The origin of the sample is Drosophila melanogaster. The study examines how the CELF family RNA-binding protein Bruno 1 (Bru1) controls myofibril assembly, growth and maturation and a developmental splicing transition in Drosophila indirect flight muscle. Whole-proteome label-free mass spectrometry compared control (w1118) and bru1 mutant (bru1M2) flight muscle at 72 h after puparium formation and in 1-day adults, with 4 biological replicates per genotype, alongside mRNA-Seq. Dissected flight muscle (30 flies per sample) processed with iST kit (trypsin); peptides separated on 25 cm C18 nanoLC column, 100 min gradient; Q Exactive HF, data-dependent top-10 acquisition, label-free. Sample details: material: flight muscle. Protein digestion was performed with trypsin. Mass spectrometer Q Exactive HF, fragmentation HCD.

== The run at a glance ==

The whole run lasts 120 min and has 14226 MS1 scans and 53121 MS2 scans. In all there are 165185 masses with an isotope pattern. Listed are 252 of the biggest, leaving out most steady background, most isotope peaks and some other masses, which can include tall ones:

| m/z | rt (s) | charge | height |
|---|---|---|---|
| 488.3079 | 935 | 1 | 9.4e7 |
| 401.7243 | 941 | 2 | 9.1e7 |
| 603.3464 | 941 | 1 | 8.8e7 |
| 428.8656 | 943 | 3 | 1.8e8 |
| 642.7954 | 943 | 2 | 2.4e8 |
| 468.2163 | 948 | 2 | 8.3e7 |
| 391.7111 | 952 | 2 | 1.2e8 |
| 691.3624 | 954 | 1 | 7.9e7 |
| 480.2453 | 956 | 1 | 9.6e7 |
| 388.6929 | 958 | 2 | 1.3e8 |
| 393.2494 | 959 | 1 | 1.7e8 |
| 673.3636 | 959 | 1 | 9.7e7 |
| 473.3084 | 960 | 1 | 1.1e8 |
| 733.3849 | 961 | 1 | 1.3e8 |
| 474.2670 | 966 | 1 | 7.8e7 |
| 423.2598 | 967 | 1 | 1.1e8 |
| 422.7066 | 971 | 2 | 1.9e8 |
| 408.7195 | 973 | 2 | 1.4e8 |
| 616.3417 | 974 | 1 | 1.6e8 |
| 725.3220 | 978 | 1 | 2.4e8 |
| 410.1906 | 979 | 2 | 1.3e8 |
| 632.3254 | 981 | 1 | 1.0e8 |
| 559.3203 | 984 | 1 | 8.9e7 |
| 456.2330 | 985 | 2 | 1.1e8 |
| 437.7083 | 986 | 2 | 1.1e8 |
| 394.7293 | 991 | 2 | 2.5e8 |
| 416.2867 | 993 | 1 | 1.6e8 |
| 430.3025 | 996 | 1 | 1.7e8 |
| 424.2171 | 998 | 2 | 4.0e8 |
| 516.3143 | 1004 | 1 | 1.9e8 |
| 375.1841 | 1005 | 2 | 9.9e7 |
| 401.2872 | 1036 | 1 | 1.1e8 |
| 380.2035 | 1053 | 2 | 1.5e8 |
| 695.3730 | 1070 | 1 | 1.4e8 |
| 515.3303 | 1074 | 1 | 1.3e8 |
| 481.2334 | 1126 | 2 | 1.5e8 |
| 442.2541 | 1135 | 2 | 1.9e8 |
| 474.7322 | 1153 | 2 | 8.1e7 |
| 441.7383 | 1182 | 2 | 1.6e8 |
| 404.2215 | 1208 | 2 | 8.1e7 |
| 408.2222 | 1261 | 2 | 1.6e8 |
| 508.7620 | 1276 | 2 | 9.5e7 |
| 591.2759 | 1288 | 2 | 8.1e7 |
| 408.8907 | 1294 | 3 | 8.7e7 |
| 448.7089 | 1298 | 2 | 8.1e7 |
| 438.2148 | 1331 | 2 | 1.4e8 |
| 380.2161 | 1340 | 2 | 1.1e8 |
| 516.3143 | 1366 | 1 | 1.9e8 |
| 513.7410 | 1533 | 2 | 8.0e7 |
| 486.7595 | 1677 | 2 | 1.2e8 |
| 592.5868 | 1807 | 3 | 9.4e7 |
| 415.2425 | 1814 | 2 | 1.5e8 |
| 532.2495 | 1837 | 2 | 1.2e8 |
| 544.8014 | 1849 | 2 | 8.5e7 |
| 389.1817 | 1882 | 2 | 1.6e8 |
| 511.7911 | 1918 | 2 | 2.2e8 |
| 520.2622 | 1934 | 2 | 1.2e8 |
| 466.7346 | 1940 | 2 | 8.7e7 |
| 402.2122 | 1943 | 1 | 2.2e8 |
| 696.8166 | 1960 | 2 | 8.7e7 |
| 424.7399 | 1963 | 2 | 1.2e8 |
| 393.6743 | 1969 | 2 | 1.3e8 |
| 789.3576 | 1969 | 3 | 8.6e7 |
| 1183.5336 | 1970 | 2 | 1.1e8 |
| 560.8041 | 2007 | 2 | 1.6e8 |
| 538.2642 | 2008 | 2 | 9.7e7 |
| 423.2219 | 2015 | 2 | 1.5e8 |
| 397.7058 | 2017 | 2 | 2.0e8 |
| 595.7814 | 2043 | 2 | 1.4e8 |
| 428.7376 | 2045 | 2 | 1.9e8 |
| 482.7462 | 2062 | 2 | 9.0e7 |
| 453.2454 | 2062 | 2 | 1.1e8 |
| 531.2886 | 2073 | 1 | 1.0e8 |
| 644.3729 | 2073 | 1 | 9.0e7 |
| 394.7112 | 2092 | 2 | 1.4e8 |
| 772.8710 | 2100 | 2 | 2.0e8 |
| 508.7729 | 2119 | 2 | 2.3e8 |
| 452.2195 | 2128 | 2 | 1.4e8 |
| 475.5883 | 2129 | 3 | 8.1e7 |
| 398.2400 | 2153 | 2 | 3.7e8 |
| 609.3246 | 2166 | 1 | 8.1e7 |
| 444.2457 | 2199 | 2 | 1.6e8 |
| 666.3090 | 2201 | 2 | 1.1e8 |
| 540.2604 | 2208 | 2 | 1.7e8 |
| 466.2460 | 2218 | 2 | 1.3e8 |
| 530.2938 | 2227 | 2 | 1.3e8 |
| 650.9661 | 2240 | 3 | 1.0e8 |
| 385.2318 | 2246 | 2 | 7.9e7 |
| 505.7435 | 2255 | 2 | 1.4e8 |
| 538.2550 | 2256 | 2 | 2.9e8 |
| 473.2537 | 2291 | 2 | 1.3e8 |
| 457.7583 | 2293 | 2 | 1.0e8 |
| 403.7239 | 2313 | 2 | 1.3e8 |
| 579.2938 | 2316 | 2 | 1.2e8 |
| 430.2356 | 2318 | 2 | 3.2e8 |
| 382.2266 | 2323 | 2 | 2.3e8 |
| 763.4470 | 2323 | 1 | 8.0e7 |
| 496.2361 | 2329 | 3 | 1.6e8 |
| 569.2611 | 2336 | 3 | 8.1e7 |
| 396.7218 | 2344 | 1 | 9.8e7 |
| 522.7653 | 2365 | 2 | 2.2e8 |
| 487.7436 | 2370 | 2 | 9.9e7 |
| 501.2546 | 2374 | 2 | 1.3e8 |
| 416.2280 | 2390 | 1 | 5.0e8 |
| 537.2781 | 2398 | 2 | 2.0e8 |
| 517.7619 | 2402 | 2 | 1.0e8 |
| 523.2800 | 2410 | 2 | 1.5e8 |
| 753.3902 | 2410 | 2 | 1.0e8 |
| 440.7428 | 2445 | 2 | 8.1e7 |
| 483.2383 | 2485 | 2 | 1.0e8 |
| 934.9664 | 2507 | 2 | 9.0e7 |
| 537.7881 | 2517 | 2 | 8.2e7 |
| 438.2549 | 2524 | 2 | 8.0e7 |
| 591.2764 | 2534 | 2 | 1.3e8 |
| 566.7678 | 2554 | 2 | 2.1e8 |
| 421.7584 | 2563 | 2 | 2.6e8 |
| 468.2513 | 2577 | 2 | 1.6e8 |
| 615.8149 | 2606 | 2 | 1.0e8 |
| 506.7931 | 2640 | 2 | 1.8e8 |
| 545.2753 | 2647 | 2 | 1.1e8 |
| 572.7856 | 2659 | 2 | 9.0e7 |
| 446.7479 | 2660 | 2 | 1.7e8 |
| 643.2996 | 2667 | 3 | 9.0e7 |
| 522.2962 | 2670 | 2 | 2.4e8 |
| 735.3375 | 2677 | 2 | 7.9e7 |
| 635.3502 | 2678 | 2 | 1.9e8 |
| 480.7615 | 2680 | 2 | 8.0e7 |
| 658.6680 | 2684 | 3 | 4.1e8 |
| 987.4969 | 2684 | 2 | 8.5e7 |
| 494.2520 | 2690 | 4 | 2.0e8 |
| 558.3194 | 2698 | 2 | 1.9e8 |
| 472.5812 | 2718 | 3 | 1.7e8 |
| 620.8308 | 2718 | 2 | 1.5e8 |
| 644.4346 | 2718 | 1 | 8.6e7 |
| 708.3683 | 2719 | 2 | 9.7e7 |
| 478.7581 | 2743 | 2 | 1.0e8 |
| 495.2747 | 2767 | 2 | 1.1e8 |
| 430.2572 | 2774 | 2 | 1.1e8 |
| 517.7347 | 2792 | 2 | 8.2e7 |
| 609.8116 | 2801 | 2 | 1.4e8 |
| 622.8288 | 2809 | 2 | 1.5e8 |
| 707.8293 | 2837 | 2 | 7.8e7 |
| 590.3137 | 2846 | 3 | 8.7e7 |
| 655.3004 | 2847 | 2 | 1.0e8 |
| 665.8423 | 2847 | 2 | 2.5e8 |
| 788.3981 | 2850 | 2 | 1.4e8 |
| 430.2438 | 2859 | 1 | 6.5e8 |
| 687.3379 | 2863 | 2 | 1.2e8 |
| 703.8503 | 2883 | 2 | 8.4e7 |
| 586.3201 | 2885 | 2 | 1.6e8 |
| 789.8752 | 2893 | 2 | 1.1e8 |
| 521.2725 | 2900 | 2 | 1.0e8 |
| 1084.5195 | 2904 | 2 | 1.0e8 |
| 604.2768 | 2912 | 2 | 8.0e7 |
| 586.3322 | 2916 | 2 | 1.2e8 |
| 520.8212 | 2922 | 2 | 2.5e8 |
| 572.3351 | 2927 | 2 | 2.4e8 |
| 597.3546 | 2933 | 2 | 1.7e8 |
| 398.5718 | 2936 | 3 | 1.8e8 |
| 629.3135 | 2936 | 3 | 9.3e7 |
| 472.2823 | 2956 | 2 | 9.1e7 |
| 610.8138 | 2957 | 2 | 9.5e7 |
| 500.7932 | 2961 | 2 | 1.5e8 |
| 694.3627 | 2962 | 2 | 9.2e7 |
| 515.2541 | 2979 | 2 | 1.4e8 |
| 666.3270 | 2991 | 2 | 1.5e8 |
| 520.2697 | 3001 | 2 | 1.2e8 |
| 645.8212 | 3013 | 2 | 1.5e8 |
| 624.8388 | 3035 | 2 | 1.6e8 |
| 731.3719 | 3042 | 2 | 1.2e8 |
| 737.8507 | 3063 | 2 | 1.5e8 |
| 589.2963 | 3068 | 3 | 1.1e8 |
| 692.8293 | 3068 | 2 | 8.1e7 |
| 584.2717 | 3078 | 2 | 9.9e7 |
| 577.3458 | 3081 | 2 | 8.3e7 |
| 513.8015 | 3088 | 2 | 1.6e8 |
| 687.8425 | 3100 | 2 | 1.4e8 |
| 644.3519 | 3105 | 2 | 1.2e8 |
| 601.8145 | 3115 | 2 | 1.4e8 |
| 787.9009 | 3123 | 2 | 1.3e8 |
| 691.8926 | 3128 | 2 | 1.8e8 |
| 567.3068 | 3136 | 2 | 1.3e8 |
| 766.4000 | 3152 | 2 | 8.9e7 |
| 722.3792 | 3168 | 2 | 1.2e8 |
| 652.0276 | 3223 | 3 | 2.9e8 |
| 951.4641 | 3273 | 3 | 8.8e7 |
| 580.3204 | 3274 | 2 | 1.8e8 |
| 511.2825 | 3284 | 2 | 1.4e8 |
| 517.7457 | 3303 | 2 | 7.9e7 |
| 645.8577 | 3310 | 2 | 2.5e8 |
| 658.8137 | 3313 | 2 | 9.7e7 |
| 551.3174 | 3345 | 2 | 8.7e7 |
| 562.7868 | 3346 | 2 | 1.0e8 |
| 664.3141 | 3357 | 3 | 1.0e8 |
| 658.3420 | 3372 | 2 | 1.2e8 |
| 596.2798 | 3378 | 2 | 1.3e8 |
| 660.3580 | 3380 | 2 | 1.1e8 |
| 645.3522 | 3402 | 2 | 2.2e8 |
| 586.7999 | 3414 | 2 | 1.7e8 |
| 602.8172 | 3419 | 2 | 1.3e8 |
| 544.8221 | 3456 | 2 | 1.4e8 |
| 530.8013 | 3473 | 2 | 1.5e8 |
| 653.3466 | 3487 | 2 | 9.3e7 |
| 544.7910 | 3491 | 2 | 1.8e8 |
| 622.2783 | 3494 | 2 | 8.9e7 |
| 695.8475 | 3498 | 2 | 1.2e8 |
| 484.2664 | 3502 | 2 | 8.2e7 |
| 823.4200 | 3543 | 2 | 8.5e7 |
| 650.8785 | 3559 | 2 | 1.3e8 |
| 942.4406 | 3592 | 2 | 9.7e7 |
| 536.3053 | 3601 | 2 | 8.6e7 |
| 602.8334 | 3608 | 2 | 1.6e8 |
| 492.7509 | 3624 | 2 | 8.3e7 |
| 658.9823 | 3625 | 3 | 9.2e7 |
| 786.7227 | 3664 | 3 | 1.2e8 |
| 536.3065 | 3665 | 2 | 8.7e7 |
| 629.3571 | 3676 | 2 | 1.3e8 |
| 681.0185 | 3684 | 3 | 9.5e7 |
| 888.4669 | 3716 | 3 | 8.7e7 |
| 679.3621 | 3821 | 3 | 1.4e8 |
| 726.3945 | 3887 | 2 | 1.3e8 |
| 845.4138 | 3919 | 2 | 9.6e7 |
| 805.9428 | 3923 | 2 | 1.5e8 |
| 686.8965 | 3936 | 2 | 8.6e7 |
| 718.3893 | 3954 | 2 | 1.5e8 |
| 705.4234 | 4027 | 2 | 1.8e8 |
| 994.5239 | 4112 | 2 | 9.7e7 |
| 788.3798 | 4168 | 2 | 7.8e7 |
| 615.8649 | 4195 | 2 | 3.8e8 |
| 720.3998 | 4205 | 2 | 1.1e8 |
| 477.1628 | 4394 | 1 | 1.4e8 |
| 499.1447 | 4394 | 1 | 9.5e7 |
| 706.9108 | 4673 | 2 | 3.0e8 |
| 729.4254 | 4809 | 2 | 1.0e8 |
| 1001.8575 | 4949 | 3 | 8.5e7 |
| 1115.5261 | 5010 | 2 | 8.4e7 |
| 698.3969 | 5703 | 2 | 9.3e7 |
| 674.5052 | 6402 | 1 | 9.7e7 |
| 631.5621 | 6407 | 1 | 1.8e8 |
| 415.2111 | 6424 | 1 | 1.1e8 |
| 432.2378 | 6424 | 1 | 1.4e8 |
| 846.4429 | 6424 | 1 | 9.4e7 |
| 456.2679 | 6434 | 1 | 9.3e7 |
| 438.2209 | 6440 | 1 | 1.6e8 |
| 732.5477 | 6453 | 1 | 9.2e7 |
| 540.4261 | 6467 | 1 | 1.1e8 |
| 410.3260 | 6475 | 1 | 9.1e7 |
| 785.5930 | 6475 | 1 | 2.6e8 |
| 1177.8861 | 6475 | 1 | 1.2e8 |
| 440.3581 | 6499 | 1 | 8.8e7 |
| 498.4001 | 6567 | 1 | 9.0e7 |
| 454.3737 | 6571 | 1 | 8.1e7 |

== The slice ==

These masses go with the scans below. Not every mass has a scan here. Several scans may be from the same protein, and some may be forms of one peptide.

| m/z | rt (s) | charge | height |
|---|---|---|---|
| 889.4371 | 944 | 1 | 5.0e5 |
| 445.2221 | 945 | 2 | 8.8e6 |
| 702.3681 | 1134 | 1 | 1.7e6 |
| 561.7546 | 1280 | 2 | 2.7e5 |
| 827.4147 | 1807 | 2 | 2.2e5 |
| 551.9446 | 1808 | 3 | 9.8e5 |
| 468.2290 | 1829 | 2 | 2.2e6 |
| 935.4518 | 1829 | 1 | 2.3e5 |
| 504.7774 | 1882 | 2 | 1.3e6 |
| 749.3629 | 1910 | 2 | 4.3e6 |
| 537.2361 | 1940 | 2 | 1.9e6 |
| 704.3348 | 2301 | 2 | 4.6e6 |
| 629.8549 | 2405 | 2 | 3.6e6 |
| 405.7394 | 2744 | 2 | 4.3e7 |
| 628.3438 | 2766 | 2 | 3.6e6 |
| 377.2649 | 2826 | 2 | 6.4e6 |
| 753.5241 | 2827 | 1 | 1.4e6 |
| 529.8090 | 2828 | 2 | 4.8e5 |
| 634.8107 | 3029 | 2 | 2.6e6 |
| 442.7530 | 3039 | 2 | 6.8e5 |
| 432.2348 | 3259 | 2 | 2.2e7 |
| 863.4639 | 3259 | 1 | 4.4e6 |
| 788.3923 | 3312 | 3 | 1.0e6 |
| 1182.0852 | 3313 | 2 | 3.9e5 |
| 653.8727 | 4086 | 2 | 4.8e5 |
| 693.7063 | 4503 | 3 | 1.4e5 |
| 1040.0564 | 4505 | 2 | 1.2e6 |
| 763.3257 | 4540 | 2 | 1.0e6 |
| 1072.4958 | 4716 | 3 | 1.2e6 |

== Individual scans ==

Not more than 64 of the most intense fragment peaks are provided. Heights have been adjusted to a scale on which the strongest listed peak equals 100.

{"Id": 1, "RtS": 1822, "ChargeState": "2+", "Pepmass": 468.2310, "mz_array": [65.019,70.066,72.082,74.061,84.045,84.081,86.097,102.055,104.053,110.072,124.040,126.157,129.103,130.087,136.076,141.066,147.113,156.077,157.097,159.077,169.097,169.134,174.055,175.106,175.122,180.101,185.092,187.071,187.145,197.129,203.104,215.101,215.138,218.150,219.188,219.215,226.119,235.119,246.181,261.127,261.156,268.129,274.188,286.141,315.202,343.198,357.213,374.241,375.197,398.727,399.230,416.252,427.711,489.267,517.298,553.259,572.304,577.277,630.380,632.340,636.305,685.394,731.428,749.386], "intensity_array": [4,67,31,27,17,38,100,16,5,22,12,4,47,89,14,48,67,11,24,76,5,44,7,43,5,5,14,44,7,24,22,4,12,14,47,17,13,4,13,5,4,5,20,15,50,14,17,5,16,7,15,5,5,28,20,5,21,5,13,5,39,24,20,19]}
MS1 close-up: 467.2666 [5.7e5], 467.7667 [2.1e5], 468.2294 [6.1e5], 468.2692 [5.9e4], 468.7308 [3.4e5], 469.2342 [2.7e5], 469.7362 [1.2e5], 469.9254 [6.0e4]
Proposed peptides: {"GELM(+15.99)DQVK": 0.99}
Protein: Mitochondrial import inner membrane translocase subunit (Dmel\CG34132, Q0E8V7)
What each peak is: imm V at 72.082, imm E-H2O at 84.045, imm K-NH3 at 84.081, imm L/I at 86.097, imm E at 102.055, imm M at 104.053, y1-H2O at 129.103, y1-NH3 at 130.087, y1 at 147.113, a2 at 159.077, b2 at 187.071, y2 at 246.181, y6-CH4SO 2+ at 343.198, y3-NH3 at 357.213, y3 at 374.241, y6 2+ at 375.197, y4 at 489.267, y5-CH4SO at 572.304, y5 at 636.305, y6 at 749.386
Apparently also in the isolation window: TTTLTTPAK (2+, m/z 467.27): b2 at 203.104, y2 at 218.150, y3 at 315.202, y4 at 416.252, y5 at 517.298, y6 at 630.380, y7 at 731.428

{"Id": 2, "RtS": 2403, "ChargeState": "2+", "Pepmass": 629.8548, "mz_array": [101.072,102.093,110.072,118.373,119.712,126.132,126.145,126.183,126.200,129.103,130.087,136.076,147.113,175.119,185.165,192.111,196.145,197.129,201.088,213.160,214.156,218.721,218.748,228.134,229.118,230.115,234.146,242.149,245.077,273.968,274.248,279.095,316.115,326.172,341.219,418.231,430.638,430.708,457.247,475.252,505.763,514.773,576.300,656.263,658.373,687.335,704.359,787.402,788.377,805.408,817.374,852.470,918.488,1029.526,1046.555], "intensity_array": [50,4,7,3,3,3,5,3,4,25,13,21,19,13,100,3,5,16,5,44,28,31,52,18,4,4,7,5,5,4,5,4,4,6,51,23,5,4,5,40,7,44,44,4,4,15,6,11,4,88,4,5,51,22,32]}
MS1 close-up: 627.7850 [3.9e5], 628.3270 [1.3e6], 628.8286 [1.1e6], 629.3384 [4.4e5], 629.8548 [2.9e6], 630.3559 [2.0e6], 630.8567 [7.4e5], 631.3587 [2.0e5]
Proposed peptides: {"LVQITQTGPSSK": 0.99}
Protein: Protein lethal(2)essential for life (l(2)efl, P82147)
What each peak is: imm Q at 101.072, y1-H2O at 129.103, y1-NH3 at 130.087, y1 at 147.113, a2 at 185.165, b2 at 213.160, internal QI-CO at 214.156, internal VQ at 228.134, internal TQ at 230.115, y2 at 234.146, internal QI at 242.149, b3 at 341.219, y4 at 418.231, y5 at 475.252, y10-H2O 2+ at 514.773, y6 at 576.300, y7-NH3 at 687.335, y7 at 704.359, y8-H2O at 787.402, y8-NH3 at 788.377, y8 at 805.408, y9 at 918.488, y10-NH3 at 1029.526, y10 at 1046.555

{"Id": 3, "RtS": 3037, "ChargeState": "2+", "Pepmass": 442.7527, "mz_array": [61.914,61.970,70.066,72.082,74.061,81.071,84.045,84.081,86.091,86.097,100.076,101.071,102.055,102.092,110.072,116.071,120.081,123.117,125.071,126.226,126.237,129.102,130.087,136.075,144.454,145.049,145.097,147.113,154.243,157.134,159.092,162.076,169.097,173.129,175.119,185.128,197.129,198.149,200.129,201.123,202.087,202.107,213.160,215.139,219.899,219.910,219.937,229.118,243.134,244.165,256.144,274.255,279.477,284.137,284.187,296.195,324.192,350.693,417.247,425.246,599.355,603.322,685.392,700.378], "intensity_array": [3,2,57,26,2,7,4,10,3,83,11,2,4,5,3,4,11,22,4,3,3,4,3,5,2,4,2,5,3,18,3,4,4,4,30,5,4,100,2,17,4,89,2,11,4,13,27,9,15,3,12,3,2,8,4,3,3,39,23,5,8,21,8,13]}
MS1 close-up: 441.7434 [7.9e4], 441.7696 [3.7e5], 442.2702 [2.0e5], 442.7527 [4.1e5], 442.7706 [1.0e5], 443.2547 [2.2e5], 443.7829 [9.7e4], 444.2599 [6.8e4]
Proposed peptides: {"IAPWLER": 0.85, "other": 0.15}
Protein: ATP-dependent (S)-NAD(P)H-hydrate dehydratase (Naxd, Q9VVW8)
What each peak is: imm P at 70.066, imm E-H2O at 84.045, imm L/I at 86.097, imm E at 102.055, a2 at 157.134, imm W at 159.092, y1 at 175.119, b2 at 185.128, y5 2+ at 350.693, y3 at 417.247, y4 at 603.322, y5 at 700.378

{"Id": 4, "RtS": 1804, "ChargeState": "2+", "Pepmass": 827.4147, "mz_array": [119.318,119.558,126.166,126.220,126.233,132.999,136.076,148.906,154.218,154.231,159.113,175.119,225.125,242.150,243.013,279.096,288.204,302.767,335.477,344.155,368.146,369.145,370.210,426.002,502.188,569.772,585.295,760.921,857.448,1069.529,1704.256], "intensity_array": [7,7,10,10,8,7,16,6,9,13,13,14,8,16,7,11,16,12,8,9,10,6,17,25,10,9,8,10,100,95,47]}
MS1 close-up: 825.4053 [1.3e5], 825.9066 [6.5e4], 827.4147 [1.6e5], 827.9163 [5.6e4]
Proposed peptides: {"LQQSQPDPAEEQKR": 0.90}
Protein: RH17559p (Tom5, Q8IRD0)
What each peak is: y1 at 175.119, b2-NH3 at 225.125, b2 at 242.150, internal QQS at 344.155, b3 at 370.210, b5 at 585.295, y7 at 857.448, y9 at 1069.529

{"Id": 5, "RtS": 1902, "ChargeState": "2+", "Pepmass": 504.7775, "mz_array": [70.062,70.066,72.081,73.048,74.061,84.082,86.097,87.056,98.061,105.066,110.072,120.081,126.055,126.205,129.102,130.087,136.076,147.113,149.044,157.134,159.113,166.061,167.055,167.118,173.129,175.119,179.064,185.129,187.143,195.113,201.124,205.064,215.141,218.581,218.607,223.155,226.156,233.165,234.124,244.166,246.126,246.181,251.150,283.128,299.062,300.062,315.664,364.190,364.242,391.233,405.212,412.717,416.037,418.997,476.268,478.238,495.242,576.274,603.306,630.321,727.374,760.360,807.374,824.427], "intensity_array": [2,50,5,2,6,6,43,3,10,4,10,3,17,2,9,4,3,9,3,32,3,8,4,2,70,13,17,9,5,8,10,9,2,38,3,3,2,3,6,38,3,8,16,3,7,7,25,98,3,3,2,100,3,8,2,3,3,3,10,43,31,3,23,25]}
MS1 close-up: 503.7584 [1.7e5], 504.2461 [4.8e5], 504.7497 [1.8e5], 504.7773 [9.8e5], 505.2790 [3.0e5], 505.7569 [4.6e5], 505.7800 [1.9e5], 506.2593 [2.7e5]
Proposed peptides: {"ALPPPQTER": 0.98}
Protein: Protein lethal(2)essential for life (l(2)efl, P82147)
What each peak is: imm P at 70.066, imm T at 74.061, imm L/I at 86.097, a2 at 157.134, b2-H2O at 167.118, y1 at 175.119, b2 at 185.129, internal PP at 195.113, y5 2+ at 315.664, y6 2+ at 364.190, y3 at 405.212, y7 2+ at 412.717, y5 at 630.321, y6 at 727.374, y7 at 824.427

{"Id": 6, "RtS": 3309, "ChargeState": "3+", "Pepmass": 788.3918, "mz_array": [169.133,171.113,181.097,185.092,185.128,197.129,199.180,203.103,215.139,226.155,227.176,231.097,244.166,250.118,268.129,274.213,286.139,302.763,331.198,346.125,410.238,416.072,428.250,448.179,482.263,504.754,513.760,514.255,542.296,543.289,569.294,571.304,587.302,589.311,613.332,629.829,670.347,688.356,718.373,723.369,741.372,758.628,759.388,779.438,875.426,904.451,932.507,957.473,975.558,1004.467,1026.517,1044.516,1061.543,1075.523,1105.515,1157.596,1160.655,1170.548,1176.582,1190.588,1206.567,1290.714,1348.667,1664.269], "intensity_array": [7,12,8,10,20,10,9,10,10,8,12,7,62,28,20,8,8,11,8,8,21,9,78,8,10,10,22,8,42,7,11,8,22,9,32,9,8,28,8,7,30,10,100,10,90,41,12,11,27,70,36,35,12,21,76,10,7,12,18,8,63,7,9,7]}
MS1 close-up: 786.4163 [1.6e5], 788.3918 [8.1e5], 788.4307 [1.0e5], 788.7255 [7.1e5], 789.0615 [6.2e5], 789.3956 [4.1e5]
Proposed peptides: {"KDETITAPTSLTTEDFANPSPK": 0.99}
Protein: NADH dehydrogenase [ubiquinone] 1 beta subcomplex subunit 11, mitochondrial (NP15.6, Q9V3L7)
What each peak is: internal PS at 185.092, internal TI-H2O at 197.129, internal TT at 203.103, internal TI at 215.139, y2-H2O at 226.155, internal ET at 231.097, y2 at 244.166, internal PTS-H2O at 268.129, internal PTS at 286.139, y3 at 331.198, internal DET at 346.125, y4-H2O at 410.238, y4 at 428.250, internal DFAN at 448.179, b10-H2O 2+ at 513.760, b10-NH3 2+ at 514.255, y5 at 542.296, b5-H2O at 569.294, b5 at 587.302, y6 at 613.332, b12 2+ at 629.829, b6-H2O at 670.347, b6 at 688.356, b7-H2O at 741.372, b7 at 759.388, y8 at 875.426, y9 at 1004.467, b10-H2O at 1026.517, b10 at 1044.516, y10 at 1105.515, b11 at 1157.596, y11 at 1206.567

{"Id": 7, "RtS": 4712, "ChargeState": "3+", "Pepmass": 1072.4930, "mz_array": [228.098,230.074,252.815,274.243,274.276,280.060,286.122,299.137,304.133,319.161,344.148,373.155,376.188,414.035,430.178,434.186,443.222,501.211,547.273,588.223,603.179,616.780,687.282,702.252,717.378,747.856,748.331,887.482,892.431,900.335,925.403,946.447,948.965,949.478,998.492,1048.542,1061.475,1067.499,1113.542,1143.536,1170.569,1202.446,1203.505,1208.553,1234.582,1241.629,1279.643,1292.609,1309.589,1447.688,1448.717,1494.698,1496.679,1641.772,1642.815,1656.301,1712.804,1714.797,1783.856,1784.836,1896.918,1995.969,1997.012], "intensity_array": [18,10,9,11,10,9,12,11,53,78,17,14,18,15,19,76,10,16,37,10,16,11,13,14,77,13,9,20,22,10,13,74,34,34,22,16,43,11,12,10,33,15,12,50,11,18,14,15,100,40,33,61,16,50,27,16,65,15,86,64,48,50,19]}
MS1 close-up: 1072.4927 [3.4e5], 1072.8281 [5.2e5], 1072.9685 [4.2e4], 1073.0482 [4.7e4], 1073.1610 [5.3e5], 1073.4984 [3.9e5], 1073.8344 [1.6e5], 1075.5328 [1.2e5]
Proposed peptides: unassigned

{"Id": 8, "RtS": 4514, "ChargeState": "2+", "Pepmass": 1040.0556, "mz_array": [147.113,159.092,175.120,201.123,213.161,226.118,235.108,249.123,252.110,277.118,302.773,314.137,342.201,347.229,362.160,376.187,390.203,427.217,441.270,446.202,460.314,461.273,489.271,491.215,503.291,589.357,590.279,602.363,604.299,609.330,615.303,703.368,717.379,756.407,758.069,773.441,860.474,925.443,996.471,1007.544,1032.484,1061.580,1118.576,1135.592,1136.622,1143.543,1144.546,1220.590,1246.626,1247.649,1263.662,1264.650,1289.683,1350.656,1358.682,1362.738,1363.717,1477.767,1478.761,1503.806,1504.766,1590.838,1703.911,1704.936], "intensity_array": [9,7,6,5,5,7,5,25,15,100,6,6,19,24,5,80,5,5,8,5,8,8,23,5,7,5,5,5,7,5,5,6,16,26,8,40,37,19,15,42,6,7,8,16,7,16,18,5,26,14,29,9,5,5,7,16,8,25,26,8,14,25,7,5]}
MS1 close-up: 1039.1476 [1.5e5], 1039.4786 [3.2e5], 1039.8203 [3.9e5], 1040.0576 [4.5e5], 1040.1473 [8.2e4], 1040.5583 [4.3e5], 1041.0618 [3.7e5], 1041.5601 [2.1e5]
Proposed peptides: {"FEVILDVQQFSPSEITVK": 0.99}
Protein: Protein lethal(2)essential for life (l(2)efl, P82147)
What each peak is: y1 at 147.113, internal TV at 201.123, internal VI at 213.161, internal FS at 235.108, a2 at 249.123, b2 at 277.118, internal PSE at 314.137, internal EVI at 342.201, y3 at 347.229, b3 at 376.187, internal PSEI at 427.217, internal VILD at 441.270, y4 at 460.314, a4 at 461.273, b4 at 489.271, y5 at 589.357, b5 at 602.363, b6 at 717.379, y7-NH3 at 756.407, y7 at 773.441, y8 at 860.474, y9 at 1007.544, y10-NH3 at 1118.576, y10 at 1135.592, y11-NH3 at 1246.626, y11 at 1263.662, y12 at 1362.738, y13 at 1477.767, y13 isotope at 1478.761, y14 at 1590.838, y15 at 1703.911

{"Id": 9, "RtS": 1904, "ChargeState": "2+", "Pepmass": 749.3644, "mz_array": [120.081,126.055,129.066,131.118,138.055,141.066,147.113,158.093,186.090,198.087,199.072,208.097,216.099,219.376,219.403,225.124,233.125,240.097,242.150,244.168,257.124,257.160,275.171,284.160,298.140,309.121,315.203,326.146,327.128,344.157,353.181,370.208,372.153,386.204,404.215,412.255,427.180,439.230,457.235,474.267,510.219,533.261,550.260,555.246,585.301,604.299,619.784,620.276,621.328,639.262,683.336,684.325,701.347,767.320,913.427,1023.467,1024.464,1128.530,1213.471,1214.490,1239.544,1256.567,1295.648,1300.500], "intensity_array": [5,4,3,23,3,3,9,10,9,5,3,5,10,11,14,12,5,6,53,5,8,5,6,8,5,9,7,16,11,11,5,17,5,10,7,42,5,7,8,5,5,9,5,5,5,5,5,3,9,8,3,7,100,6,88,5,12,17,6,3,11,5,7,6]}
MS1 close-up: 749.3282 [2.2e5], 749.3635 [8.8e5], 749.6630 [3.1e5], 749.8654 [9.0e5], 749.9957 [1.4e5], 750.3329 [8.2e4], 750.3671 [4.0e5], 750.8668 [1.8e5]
Against scan 4, this peptide measures about 156.10 Da lighter. The peaks in common include scan 4's b2, b3 and b5. Shifted by that mass: that scan's y7 to 701.347 (y6 here), y9 to 913.427 (y8 here).
Proposed peptides: {"LQQSQPDPAEEQK": 0.99}
Protein: RH17559p (Tom5, Q8IRD0)
What each peak is: y1 at 147.113, internal QS-H2O at 198.087, internal QS at 216.099, b2-NH3 at 225.124, b2 at 242.150, internal QQ at 257.124, y2-H2O at 257.160, y2 at 275.171, internal PAE at 298.140, internal QQS-H2O at 326.146, internal QQS at 344.157, b3-NH3 at 353.181, b3 at 370.208, y3-H2O at 386.204, y3 at 404.215, internal PAEE at 427.180, b4-H2O at 439.230, b4 at 457.235, internal PDPAE at 510.219, y4 at 533.261, b5 at 585.301, y5 at 604.299, y11-H2O 2+ at 619.784, y11-NH3 2+ at 620.276, internal PDPAEE at 639.262, y6-H2O at 683.336, y6-NH3 at 684.325, y6 at 701.347, y8 at 913.427, y9-H2O at 1023.467, y9-NH3 at 1024.464, y10 at 1128.530, y11-NH3 at 1239.544, y11 at 1256.567

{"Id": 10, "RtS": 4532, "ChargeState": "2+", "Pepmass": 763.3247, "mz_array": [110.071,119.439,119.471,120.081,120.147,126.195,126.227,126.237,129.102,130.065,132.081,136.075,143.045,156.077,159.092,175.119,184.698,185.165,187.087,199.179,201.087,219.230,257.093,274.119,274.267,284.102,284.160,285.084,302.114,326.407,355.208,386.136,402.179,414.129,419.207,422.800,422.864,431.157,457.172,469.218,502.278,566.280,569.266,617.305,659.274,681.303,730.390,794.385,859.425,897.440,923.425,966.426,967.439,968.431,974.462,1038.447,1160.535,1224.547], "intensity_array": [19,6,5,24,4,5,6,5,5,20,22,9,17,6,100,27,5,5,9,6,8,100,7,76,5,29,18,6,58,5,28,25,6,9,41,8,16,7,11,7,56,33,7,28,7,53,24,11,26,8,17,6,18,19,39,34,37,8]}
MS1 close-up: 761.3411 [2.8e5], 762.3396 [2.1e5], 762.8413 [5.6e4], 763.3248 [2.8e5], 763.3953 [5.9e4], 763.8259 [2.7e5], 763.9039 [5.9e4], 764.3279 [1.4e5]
Proposed peptides: {"DWWDELDFPM(+15.99)R": 0.99}
Protein: Protein lethal(2)essential for life (l(2)efl, P82147)
What each peak is: imm F at 120.081, imm W at 159.092, y1 at 175.119, a2 at 274.119, b2-H2O at 284.102, b2 at 302.114, y3-CH4SO at 355.208, y3-NH3 at 402.179, y3 at 419.207, internal WDE at 431.157, y4-CH4SO at 502.278, y4 at 566.280, y5-CH4SO at 617.305, y5 at 681.303, y6-CH4SO at 730.390, y6 at 794.385, y7-CH4SO at 859.425, y7 at 923.425, y8-CH4SO at 974.462, y8 at 1038.447, y9-CH4SO at 1160.535, y9 at 1224.547

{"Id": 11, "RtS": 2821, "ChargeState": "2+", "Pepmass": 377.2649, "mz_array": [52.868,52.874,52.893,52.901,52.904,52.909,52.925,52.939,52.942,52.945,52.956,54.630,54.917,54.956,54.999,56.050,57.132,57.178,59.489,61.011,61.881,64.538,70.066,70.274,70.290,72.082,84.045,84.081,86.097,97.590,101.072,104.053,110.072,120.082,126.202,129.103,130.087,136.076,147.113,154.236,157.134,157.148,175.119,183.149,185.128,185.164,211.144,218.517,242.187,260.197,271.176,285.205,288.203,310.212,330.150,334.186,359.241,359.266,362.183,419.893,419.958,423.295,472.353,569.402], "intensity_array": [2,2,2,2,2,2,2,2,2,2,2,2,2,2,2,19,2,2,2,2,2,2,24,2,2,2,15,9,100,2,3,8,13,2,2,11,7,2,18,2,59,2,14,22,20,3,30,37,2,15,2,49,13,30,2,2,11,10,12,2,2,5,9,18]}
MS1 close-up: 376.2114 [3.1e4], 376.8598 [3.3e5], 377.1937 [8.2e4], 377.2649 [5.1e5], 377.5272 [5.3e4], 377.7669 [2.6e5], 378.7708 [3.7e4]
Proposed peptides: {"LAPIVLK": 0.98}
Protein: RH17559p (Tom5, Q8IRD0)
What each peak is: imm P at 70.066, imm V at 72.082, imm K-NH3 at 84.081, imm L/I at 86.097, y1-H2O at 129.103, y1-NH3 at 130.087, y1 at 147.113, a2 at 157.134, internal PI-CO at 183.149, b2 at 185.128, internal PI at 211.144, y2-H2O at 242.187, y2 at 260.197, y5 2+ at 285.205, internal PIV at 310.212, y3 at 359.266, internal PIVL at 423.295, y4 at 472.353, y5 at 569.402

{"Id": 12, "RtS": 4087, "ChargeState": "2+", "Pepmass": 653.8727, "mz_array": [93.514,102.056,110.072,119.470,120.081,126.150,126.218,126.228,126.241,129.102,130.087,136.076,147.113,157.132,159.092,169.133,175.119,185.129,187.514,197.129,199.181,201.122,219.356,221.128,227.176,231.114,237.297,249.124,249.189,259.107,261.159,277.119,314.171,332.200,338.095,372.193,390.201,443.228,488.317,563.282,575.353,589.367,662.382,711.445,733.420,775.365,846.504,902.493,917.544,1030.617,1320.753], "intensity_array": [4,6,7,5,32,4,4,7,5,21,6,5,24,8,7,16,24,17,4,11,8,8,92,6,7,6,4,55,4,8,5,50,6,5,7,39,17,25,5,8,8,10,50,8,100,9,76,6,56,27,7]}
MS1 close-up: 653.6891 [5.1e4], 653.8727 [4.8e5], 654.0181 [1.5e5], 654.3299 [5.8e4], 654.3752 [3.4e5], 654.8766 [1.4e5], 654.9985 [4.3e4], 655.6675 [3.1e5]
Proposed peptides: {"EFLALASSSLLR": 0.99}
Protein: Membrane-associated protein Hem (Hem, P55162)
What each peak is: a1 at 102.056, imm F at 120.081, internal LA-CO at 157.132, y1 at 175.119, internal LA at 185.129, internal LL-CO at 199.181, internal SL at 201.122, internal LL at 227.176, a2 at 249.124, b2-H2O at 259.107, internal FL at 261.159, b2 at 277.119, b3-H2O at 372.193, b3 at 390.201, b4-H2O at 443.228, y4 at 488.317, y5 at 575.353, y6 at 662.382, y7 at 733.420, y8 at 846.504, y9 at 917.544, y10 at 1030.617

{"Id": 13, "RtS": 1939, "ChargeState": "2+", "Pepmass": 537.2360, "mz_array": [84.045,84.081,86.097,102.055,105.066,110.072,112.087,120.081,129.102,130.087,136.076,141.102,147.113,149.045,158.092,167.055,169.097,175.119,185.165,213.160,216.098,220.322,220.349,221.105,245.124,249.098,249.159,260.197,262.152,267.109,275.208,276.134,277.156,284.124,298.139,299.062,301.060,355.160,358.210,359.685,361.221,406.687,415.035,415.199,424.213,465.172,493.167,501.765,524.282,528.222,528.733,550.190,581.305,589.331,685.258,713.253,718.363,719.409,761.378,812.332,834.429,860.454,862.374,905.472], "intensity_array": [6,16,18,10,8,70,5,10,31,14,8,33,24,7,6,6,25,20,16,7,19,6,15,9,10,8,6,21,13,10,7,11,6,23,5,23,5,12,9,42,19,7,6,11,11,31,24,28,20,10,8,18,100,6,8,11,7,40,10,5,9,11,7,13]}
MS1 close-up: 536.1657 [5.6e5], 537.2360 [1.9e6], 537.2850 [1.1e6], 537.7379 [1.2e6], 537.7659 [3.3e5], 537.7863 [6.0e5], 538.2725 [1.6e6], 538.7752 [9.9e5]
Proposed peptides: {"(-17.03)-QDEHGYVSR": 0.99}
Protein: Protein lethal(2)essential for life (l(2)efl, P82147)
What each peak is: a1 at 84.045, imm E at 102.055, imm H at 110.072, imm R-NH3 at 112.087, imm Y at 136.076, y1-NH3 at 158.092, y1 at 175.119, y2-NH3 at 245.124, internal EH-H2O at 249.098, y2 at 262.152, internal EH at 267.109, y6 2+ at 359.685, y3 at 361.221, y7-H2O 2+ at 415.199, y7 2+ at 424.213, a4 at 465.172, b4 at 493.167, y4 at 524.282, b5 at 550.190, y5 at 581.305, a6 at 685.258, b6 at 713.253, y6 at 718.363, b7 at 812.332

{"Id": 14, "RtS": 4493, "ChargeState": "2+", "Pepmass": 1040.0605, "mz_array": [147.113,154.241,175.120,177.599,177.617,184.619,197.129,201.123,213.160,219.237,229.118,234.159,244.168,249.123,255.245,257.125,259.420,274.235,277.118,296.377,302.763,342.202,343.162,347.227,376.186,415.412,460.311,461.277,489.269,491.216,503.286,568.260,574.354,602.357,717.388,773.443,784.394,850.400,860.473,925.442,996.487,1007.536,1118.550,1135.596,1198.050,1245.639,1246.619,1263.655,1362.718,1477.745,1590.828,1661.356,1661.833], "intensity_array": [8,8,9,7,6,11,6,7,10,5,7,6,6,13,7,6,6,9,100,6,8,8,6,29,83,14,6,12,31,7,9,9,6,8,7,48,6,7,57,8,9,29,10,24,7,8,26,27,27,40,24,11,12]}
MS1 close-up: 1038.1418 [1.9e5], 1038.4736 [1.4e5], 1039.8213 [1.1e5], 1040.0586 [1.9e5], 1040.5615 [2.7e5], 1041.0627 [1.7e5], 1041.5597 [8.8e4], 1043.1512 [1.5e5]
The same precursor as scan 8 and at about the same time. Recurring here: scan 8's y7, y8, y9, y10, y11, y12, y13 and y14.
Proposed peptides: {"FEVILDVQQFSPSEITVK": 0.90}
Protein: Protein lethal(2)essential for life (l(2)efl, P82147)
What each peak is: y1 at 147.113, internal TV at 201.123, internal VI at 213.160, internal EV at 229.118, a2 at 249.123, internal QQ at 257.125, b2 at 277.118, internal EVI at 342.202, internal DVQ at 343.162, y3 at 347.227, b3 at 376.186, y4 at 460.311, a4 at 461.277, b4 at 489.269, b5 at 602.357, b6 at 717.388, y7 at 773.443, y8 at 860.473, y9 at 1007.536, y10 at 1135.596, y11-H2O at 1245.639, y11-NH3 at 1246.619, y11 at 1263.655, y12 at 1362.718, y13 at 1477.745, y14 at 1590.828

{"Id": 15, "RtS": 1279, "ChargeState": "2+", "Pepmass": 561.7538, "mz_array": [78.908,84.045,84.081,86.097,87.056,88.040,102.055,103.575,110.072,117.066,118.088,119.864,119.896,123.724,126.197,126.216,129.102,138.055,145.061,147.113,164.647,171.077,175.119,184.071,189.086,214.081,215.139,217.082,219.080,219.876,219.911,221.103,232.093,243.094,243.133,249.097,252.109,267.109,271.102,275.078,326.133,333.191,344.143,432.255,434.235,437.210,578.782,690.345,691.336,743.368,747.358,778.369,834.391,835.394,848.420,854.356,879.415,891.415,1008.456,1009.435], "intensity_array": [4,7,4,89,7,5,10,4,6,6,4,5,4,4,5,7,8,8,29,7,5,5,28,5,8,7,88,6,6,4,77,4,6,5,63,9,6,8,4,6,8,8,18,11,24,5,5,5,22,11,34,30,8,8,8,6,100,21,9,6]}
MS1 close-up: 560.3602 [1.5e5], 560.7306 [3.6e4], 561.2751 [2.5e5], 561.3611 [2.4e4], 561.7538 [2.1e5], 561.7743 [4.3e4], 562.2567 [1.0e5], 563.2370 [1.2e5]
Proposed peptides: {"SGSGSGEEGLSR": 0.99}
Protein: Serpin 42Dc, isoform A (Spn42Dc, A1Z6R4)
What each peak is: imm E-H2O at 84.045, imm L/I at 86.097, imm E at 102.055, a2 at 117.066, b2 at 145.061, y1 at 175.119, b3-H2O at 214.081, b3 at 232.093, b4-H2O at 271.102, y4 at 432.255, y9-H2O 2+ at 437.210, y6 at 690.345, y7 at 747.358, y8 at 834.391, y8 isotope at 835.394, y9 at 891.415

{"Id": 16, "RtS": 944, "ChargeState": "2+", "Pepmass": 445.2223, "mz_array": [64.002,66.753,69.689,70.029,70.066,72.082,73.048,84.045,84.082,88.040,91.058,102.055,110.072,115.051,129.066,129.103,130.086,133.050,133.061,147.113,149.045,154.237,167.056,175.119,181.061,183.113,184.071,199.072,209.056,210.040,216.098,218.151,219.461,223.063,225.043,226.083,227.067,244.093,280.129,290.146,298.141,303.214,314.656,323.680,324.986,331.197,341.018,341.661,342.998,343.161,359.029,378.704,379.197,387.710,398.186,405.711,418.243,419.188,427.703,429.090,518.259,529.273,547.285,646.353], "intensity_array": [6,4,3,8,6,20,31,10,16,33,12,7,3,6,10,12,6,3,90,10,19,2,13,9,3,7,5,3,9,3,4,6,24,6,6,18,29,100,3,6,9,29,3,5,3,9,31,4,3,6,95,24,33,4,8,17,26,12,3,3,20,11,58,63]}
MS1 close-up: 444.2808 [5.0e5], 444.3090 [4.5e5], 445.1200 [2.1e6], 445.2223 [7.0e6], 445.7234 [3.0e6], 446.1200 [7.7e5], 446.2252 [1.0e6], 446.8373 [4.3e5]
Proposed peptides: {"DQVEDRK": 0.99}
Protein: NADH dehydrogenase [ubiquinone] 1 beta subcomplex subunit 11, mitochondrial (NP15.6, Q9V3L7)
What each peak is: imm V at 72.082, imm E-H2O at 84.045, imm K-NH3 at 84.082, a1 at 88.040, imm E at 102.055, y1-H2O at 129.103, y1-NH3 at 130.086, y1 at 147.113, a2 at 216.098, b2-H2O at 226.083, b2-NH3 at 227.067, b2 at 244.093, y2 at 303.214, y5 2+ at 323.680, b3 at 343.161, y6-H2O 2+ at 378.704, y6-NH3 2+ at 379.197, y6 2+ at 387.710, y3 at 418.243, y4-H2O at 529.273, y4 at 547.285, y5 at 646.353

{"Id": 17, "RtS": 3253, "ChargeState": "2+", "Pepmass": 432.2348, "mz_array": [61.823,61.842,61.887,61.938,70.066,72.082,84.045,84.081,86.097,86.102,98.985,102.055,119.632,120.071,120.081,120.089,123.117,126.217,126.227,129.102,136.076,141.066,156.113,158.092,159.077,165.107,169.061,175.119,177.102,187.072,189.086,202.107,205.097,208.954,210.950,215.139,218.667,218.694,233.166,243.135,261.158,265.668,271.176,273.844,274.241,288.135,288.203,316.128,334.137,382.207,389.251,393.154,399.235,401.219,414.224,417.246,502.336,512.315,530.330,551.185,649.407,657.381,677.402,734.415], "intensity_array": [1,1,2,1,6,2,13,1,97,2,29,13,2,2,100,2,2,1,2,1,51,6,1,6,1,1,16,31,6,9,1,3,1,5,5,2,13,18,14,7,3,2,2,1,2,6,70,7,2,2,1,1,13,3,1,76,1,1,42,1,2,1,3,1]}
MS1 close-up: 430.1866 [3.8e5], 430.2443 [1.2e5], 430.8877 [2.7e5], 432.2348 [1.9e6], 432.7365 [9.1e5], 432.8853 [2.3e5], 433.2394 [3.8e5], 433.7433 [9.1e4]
Proposed peptides: {"EGFLELR": 0.99}
Protein: NADH dehydrogenase [ubiquinone] 1 beta subcomplex subunit 11, mitochondrial (NP15.6, Q9V3L7)
What each peak is: imm E-H2O at 84.045, imm L/I at 86.097, a1 at 102.055, imm F at 120.081, y1-NH3 at 158.092, a2 at 159.077, b2-H2O at 169.061, y1 at 175.119, internal GF-CO at 177.102, b2 at 187.072, internal GF at 205.097, internal LE-CO at 215.139, internal FL-CO at 233.166, internal LE at 243.135, internal FL at 261.158, y4 2+ at 265.668, y2-NH3 at 271.176, y2 at 288.203, b3-H2O at 316.128, b3 at 334.137, y3-H2O at 399.235, y3 at 417.246, y4-H2O at 512.315, y4 at 530.330, y5 at 677.402, y6 at 734.415

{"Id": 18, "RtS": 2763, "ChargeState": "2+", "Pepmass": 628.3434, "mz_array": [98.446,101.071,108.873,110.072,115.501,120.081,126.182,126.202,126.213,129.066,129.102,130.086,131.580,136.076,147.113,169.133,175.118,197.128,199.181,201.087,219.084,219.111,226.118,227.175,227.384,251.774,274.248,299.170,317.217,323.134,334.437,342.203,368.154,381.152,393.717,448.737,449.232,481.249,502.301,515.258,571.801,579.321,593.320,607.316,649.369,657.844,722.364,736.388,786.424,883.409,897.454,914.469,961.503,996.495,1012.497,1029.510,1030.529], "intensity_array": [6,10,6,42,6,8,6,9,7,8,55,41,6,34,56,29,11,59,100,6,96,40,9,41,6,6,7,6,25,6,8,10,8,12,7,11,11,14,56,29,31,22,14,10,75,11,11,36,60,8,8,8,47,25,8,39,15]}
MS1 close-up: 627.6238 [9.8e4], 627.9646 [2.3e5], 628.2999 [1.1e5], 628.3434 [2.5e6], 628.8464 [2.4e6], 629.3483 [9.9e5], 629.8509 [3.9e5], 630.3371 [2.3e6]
Proposed peptides: {"LLDQHFGQGLK": 0.99}
Protein: Protein lethal(2)essential for life (l(2)efl, P82147)
What each peak is: imm Q at 101.071, imm H at 110.072, imm F at 120.081, y1-H2O at 129.102, y1-NH3 at 130.086, y1 at 147.113, a2 at 199.181, b2 at 227.175, internal QGL at 299.170, y3 at 317.217, b3 at 342.203, internal DQH at 381.152, y7 2+ at 393.717, y8-NH3 2+ at 449.232, y5 at 502.301, y9 2+ at 515.258, y10 2+ at 571.801, a5 at 579.321, b5 at 607.316, y6 at 649.369, b6-H2O at 736.388, y7 at 786.424, y8-NH3 at 897.454, b9 at 996.495, y9-NH3 at 1012.497, y9 at 1029.510

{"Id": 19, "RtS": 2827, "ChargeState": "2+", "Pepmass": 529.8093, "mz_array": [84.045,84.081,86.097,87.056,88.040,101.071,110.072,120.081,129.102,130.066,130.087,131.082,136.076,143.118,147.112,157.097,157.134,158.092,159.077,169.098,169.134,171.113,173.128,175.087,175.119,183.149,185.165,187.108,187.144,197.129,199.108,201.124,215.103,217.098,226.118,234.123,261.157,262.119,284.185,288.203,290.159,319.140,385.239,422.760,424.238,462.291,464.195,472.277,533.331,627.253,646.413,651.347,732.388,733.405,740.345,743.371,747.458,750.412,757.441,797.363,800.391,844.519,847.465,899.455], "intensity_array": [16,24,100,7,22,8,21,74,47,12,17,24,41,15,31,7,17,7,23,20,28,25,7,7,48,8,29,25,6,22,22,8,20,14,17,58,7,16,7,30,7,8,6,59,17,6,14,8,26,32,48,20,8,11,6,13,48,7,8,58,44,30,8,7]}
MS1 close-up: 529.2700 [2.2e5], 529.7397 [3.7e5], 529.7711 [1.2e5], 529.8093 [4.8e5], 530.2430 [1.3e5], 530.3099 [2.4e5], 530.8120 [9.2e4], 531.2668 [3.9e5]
Proposed peptides: {"VDPTLATTLK": 0.99}
Protein: Membrane-associated protein Hem (Hem, P55162)
What each peak is: imm K-NH3 at 84.081, imm L/I at 86.097, imm D at 88.040, y1-H2O at 129.102, y1-NH3 at 130.087, y1 at 147.112, a2 at 187.108, b2 at 215.103, y8 2+ at 422.760, y4 at 462.291, y5 at 533.331, y6 at 646.413, y7 at 747.458, y8 at 844.519

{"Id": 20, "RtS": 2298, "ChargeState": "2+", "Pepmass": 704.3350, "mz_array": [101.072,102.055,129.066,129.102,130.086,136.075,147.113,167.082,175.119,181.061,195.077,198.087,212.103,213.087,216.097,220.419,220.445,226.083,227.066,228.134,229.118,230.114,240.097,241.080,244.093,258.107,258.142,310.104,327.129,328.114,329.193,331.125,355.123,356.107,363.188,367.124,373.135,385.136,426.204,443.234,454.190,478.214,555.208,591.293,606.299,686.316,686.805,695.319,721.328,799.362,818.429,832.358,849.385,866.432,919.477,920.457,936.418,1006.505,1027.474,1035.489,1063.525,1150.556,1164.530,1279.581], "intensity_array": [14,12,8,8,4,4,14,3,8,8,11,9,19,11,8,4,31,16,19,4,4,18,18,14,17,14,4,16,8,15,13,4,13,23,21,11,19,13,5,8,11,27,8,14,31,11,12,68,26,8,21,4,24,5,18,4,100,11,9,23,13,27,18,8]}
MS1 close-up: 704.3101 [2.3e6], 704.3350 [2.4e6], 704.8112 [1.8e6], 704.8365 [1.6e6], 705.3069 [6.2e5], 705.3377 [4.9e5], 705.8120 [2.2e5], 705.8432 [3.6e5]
Proposed peptides: {"QESGSTLNIDSEK": 0.99}
Protein: Protein lethal(2)essential for life (l(2)efl, P82147)
What each peak is: a1 at 101.072, imm E at 102.055, y1-H2O at 129.102, y1-NH3 at 130.086, y1 at 147.113, a2 at 230.114, b2-H2O at 240.097, b2-NH3 at 241.080, b2 at 258.107, y2-H2O at 258.142, b3-H2O at 327.129, b3-NH3 at 328.114, y3 at 363.188, b4-NH3 at 385.136, y4 at 478.214, y5 at 591.293, precursor-H2O 2+ at 695.319, b8-H2O at 799.362, y7 at 818.429, y8 at 919.477, y9 at 1006.505, b10-H2O at 1027.474, y10 at 1063.525, y11 at 1150.556, y12 at 1279.581
Apparently also in the isolation window: QDEVSQDYNGPR (2+, m/z 704.31): y1 at 175.119, b2 at 244.093, y3 at 329.193, b3 at 373.135, y4 at 443.234, y5 at 606.299, y6 at 721.328, y7 at 849.385, y8 at 936.418, y9 at 1035.489, y10 at 1164.530

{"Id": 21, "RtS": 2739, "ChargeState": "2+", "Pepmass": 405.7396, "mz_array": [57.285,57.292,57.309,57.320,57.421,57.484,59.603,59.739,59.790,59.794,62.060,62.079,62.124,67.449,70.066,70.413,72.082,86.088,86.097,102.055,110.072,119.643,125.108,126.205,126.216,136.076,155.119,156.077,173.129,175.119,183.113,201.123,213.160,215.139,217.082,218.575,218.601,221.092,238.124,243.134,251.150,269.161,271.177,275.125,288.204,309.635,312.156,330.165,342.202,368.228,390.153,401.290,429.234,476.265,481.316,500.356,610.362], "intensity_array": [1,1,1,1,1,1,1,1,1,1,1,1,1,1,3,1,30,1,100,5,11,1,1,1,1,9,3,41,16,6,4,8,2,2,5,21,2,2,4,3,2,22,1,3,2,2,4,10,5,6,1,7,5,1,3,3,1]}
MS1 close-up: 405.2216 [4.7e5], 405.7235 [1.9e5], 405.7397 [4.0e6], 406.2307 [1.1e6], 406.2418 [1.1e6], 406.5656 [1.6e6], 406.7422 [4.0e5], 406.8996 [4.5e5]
Proposed peptides: unassigned

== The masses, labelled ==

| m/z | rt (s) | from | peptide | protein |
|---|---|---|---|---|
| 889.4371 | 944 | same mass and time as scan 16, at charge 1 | DQVEDRK | NP15.6 |
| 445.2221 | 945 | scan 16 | DQVEDRK | NP15.6 |
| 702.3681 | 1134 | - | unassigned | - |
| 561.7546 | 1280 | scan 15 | SGSGSGEEGLSR | Spn42Dc |
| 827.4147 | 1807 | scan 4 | LQQSQPDPAEEQKR | Tom5 |
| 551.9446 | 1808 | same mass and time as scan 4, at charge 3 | LQQSQPDPAEEQKR | Tom5 |
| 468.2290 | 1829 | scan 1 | GELM(+15.99)DQVK | Mitochondrial import inner membrane translocase subunit (Q0E8V7) |
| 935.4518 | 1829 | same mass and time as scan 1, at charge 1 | GELM(+15.99)DQVK | Mitochondrial import inner membrane translocase subunit (Q0E8V7) |
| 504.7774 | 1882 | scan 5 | ALPPPQTER | l(2)efl |
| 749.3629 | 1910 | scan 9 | LQQSQPDPAEEQK | Tom5 |
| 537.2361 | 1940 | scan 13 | (-17.03)-QDEHGYVSR | l(2)efl |
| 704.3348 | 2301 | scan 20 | QESGSTLNIDSEK | l(2)efl |
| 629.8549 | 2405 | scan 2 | LVQITQTGPSSK | l(2)efl |
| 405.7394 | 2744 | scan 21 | unassigned | - |
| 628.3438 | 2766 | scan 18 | LLDQHFGQGLK | l(2)efl |
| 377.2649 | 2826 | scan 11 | LAPIVLK | Tom5 |
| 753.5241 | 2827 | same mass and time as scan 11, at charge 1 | LAPIVLK | Tom5 |
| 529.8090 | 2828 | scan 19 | VDPTLATTLK | Hem |
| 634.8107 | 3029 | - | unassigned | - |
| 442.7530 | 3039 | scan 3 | IAPWLER | Naxd |
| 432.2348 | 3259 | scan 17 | EGFLELR | NP15.6 |
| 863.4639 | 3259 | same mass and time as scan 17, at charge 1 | EGFLELR | NP15.6 |
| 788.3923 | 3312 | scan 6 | KDETITAPTSLTTEDFANPSPK | NP15.6 |
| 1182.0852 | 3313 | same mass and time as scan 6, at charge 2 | KDETITAPTSLTTEDFANPSPK | NP15.6 |
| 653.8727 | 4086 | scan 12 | EFLALASSSLLR | Hem |
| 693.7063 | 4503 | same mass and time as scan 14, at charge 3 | FEVILDVQQFSPSEITVK | l(2)efl |
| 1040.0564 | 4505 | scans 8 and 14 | FEVILDVQQFSPSEITVK | l(2)efl |
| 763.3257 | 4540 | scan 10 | DWWDELDFPM(+15.99)R | l(2)efl |
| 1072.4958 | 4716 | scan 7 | unassigned | - |

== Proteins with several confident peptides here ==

- Scans 2, 5, 8, 10, 13, 14, 18 and 20: 7 peptides of Protein lethal(2)essential for life (l(2)efl, P82147). These scans cover residues 10-20, 24-34, 66-96, 112-120 and 155-175 of its 187 residues.
- Scans 4, 9 and 11: 3 peptides of RH17559p (Tom5, Q8IRD0). These scans cover residues 4-17 and 38-44 of its 49 residues.
- Scans 6, 16 and 17: 3 peptides of NADH dehydrogenase [ubiquinone] 1 beta subcomplex subunit 11, mitochondrial (NP15.6, Q9V3L7). These scans cover residues 35-56, 67-73 and 109-115 of its 150 residues.
- Scans 12 and 19: 2 peptides of Membrane-associated protein Hem (Hem, P55162). These scans cover residues 968-977 and 1053-1064 of its 1126 residues.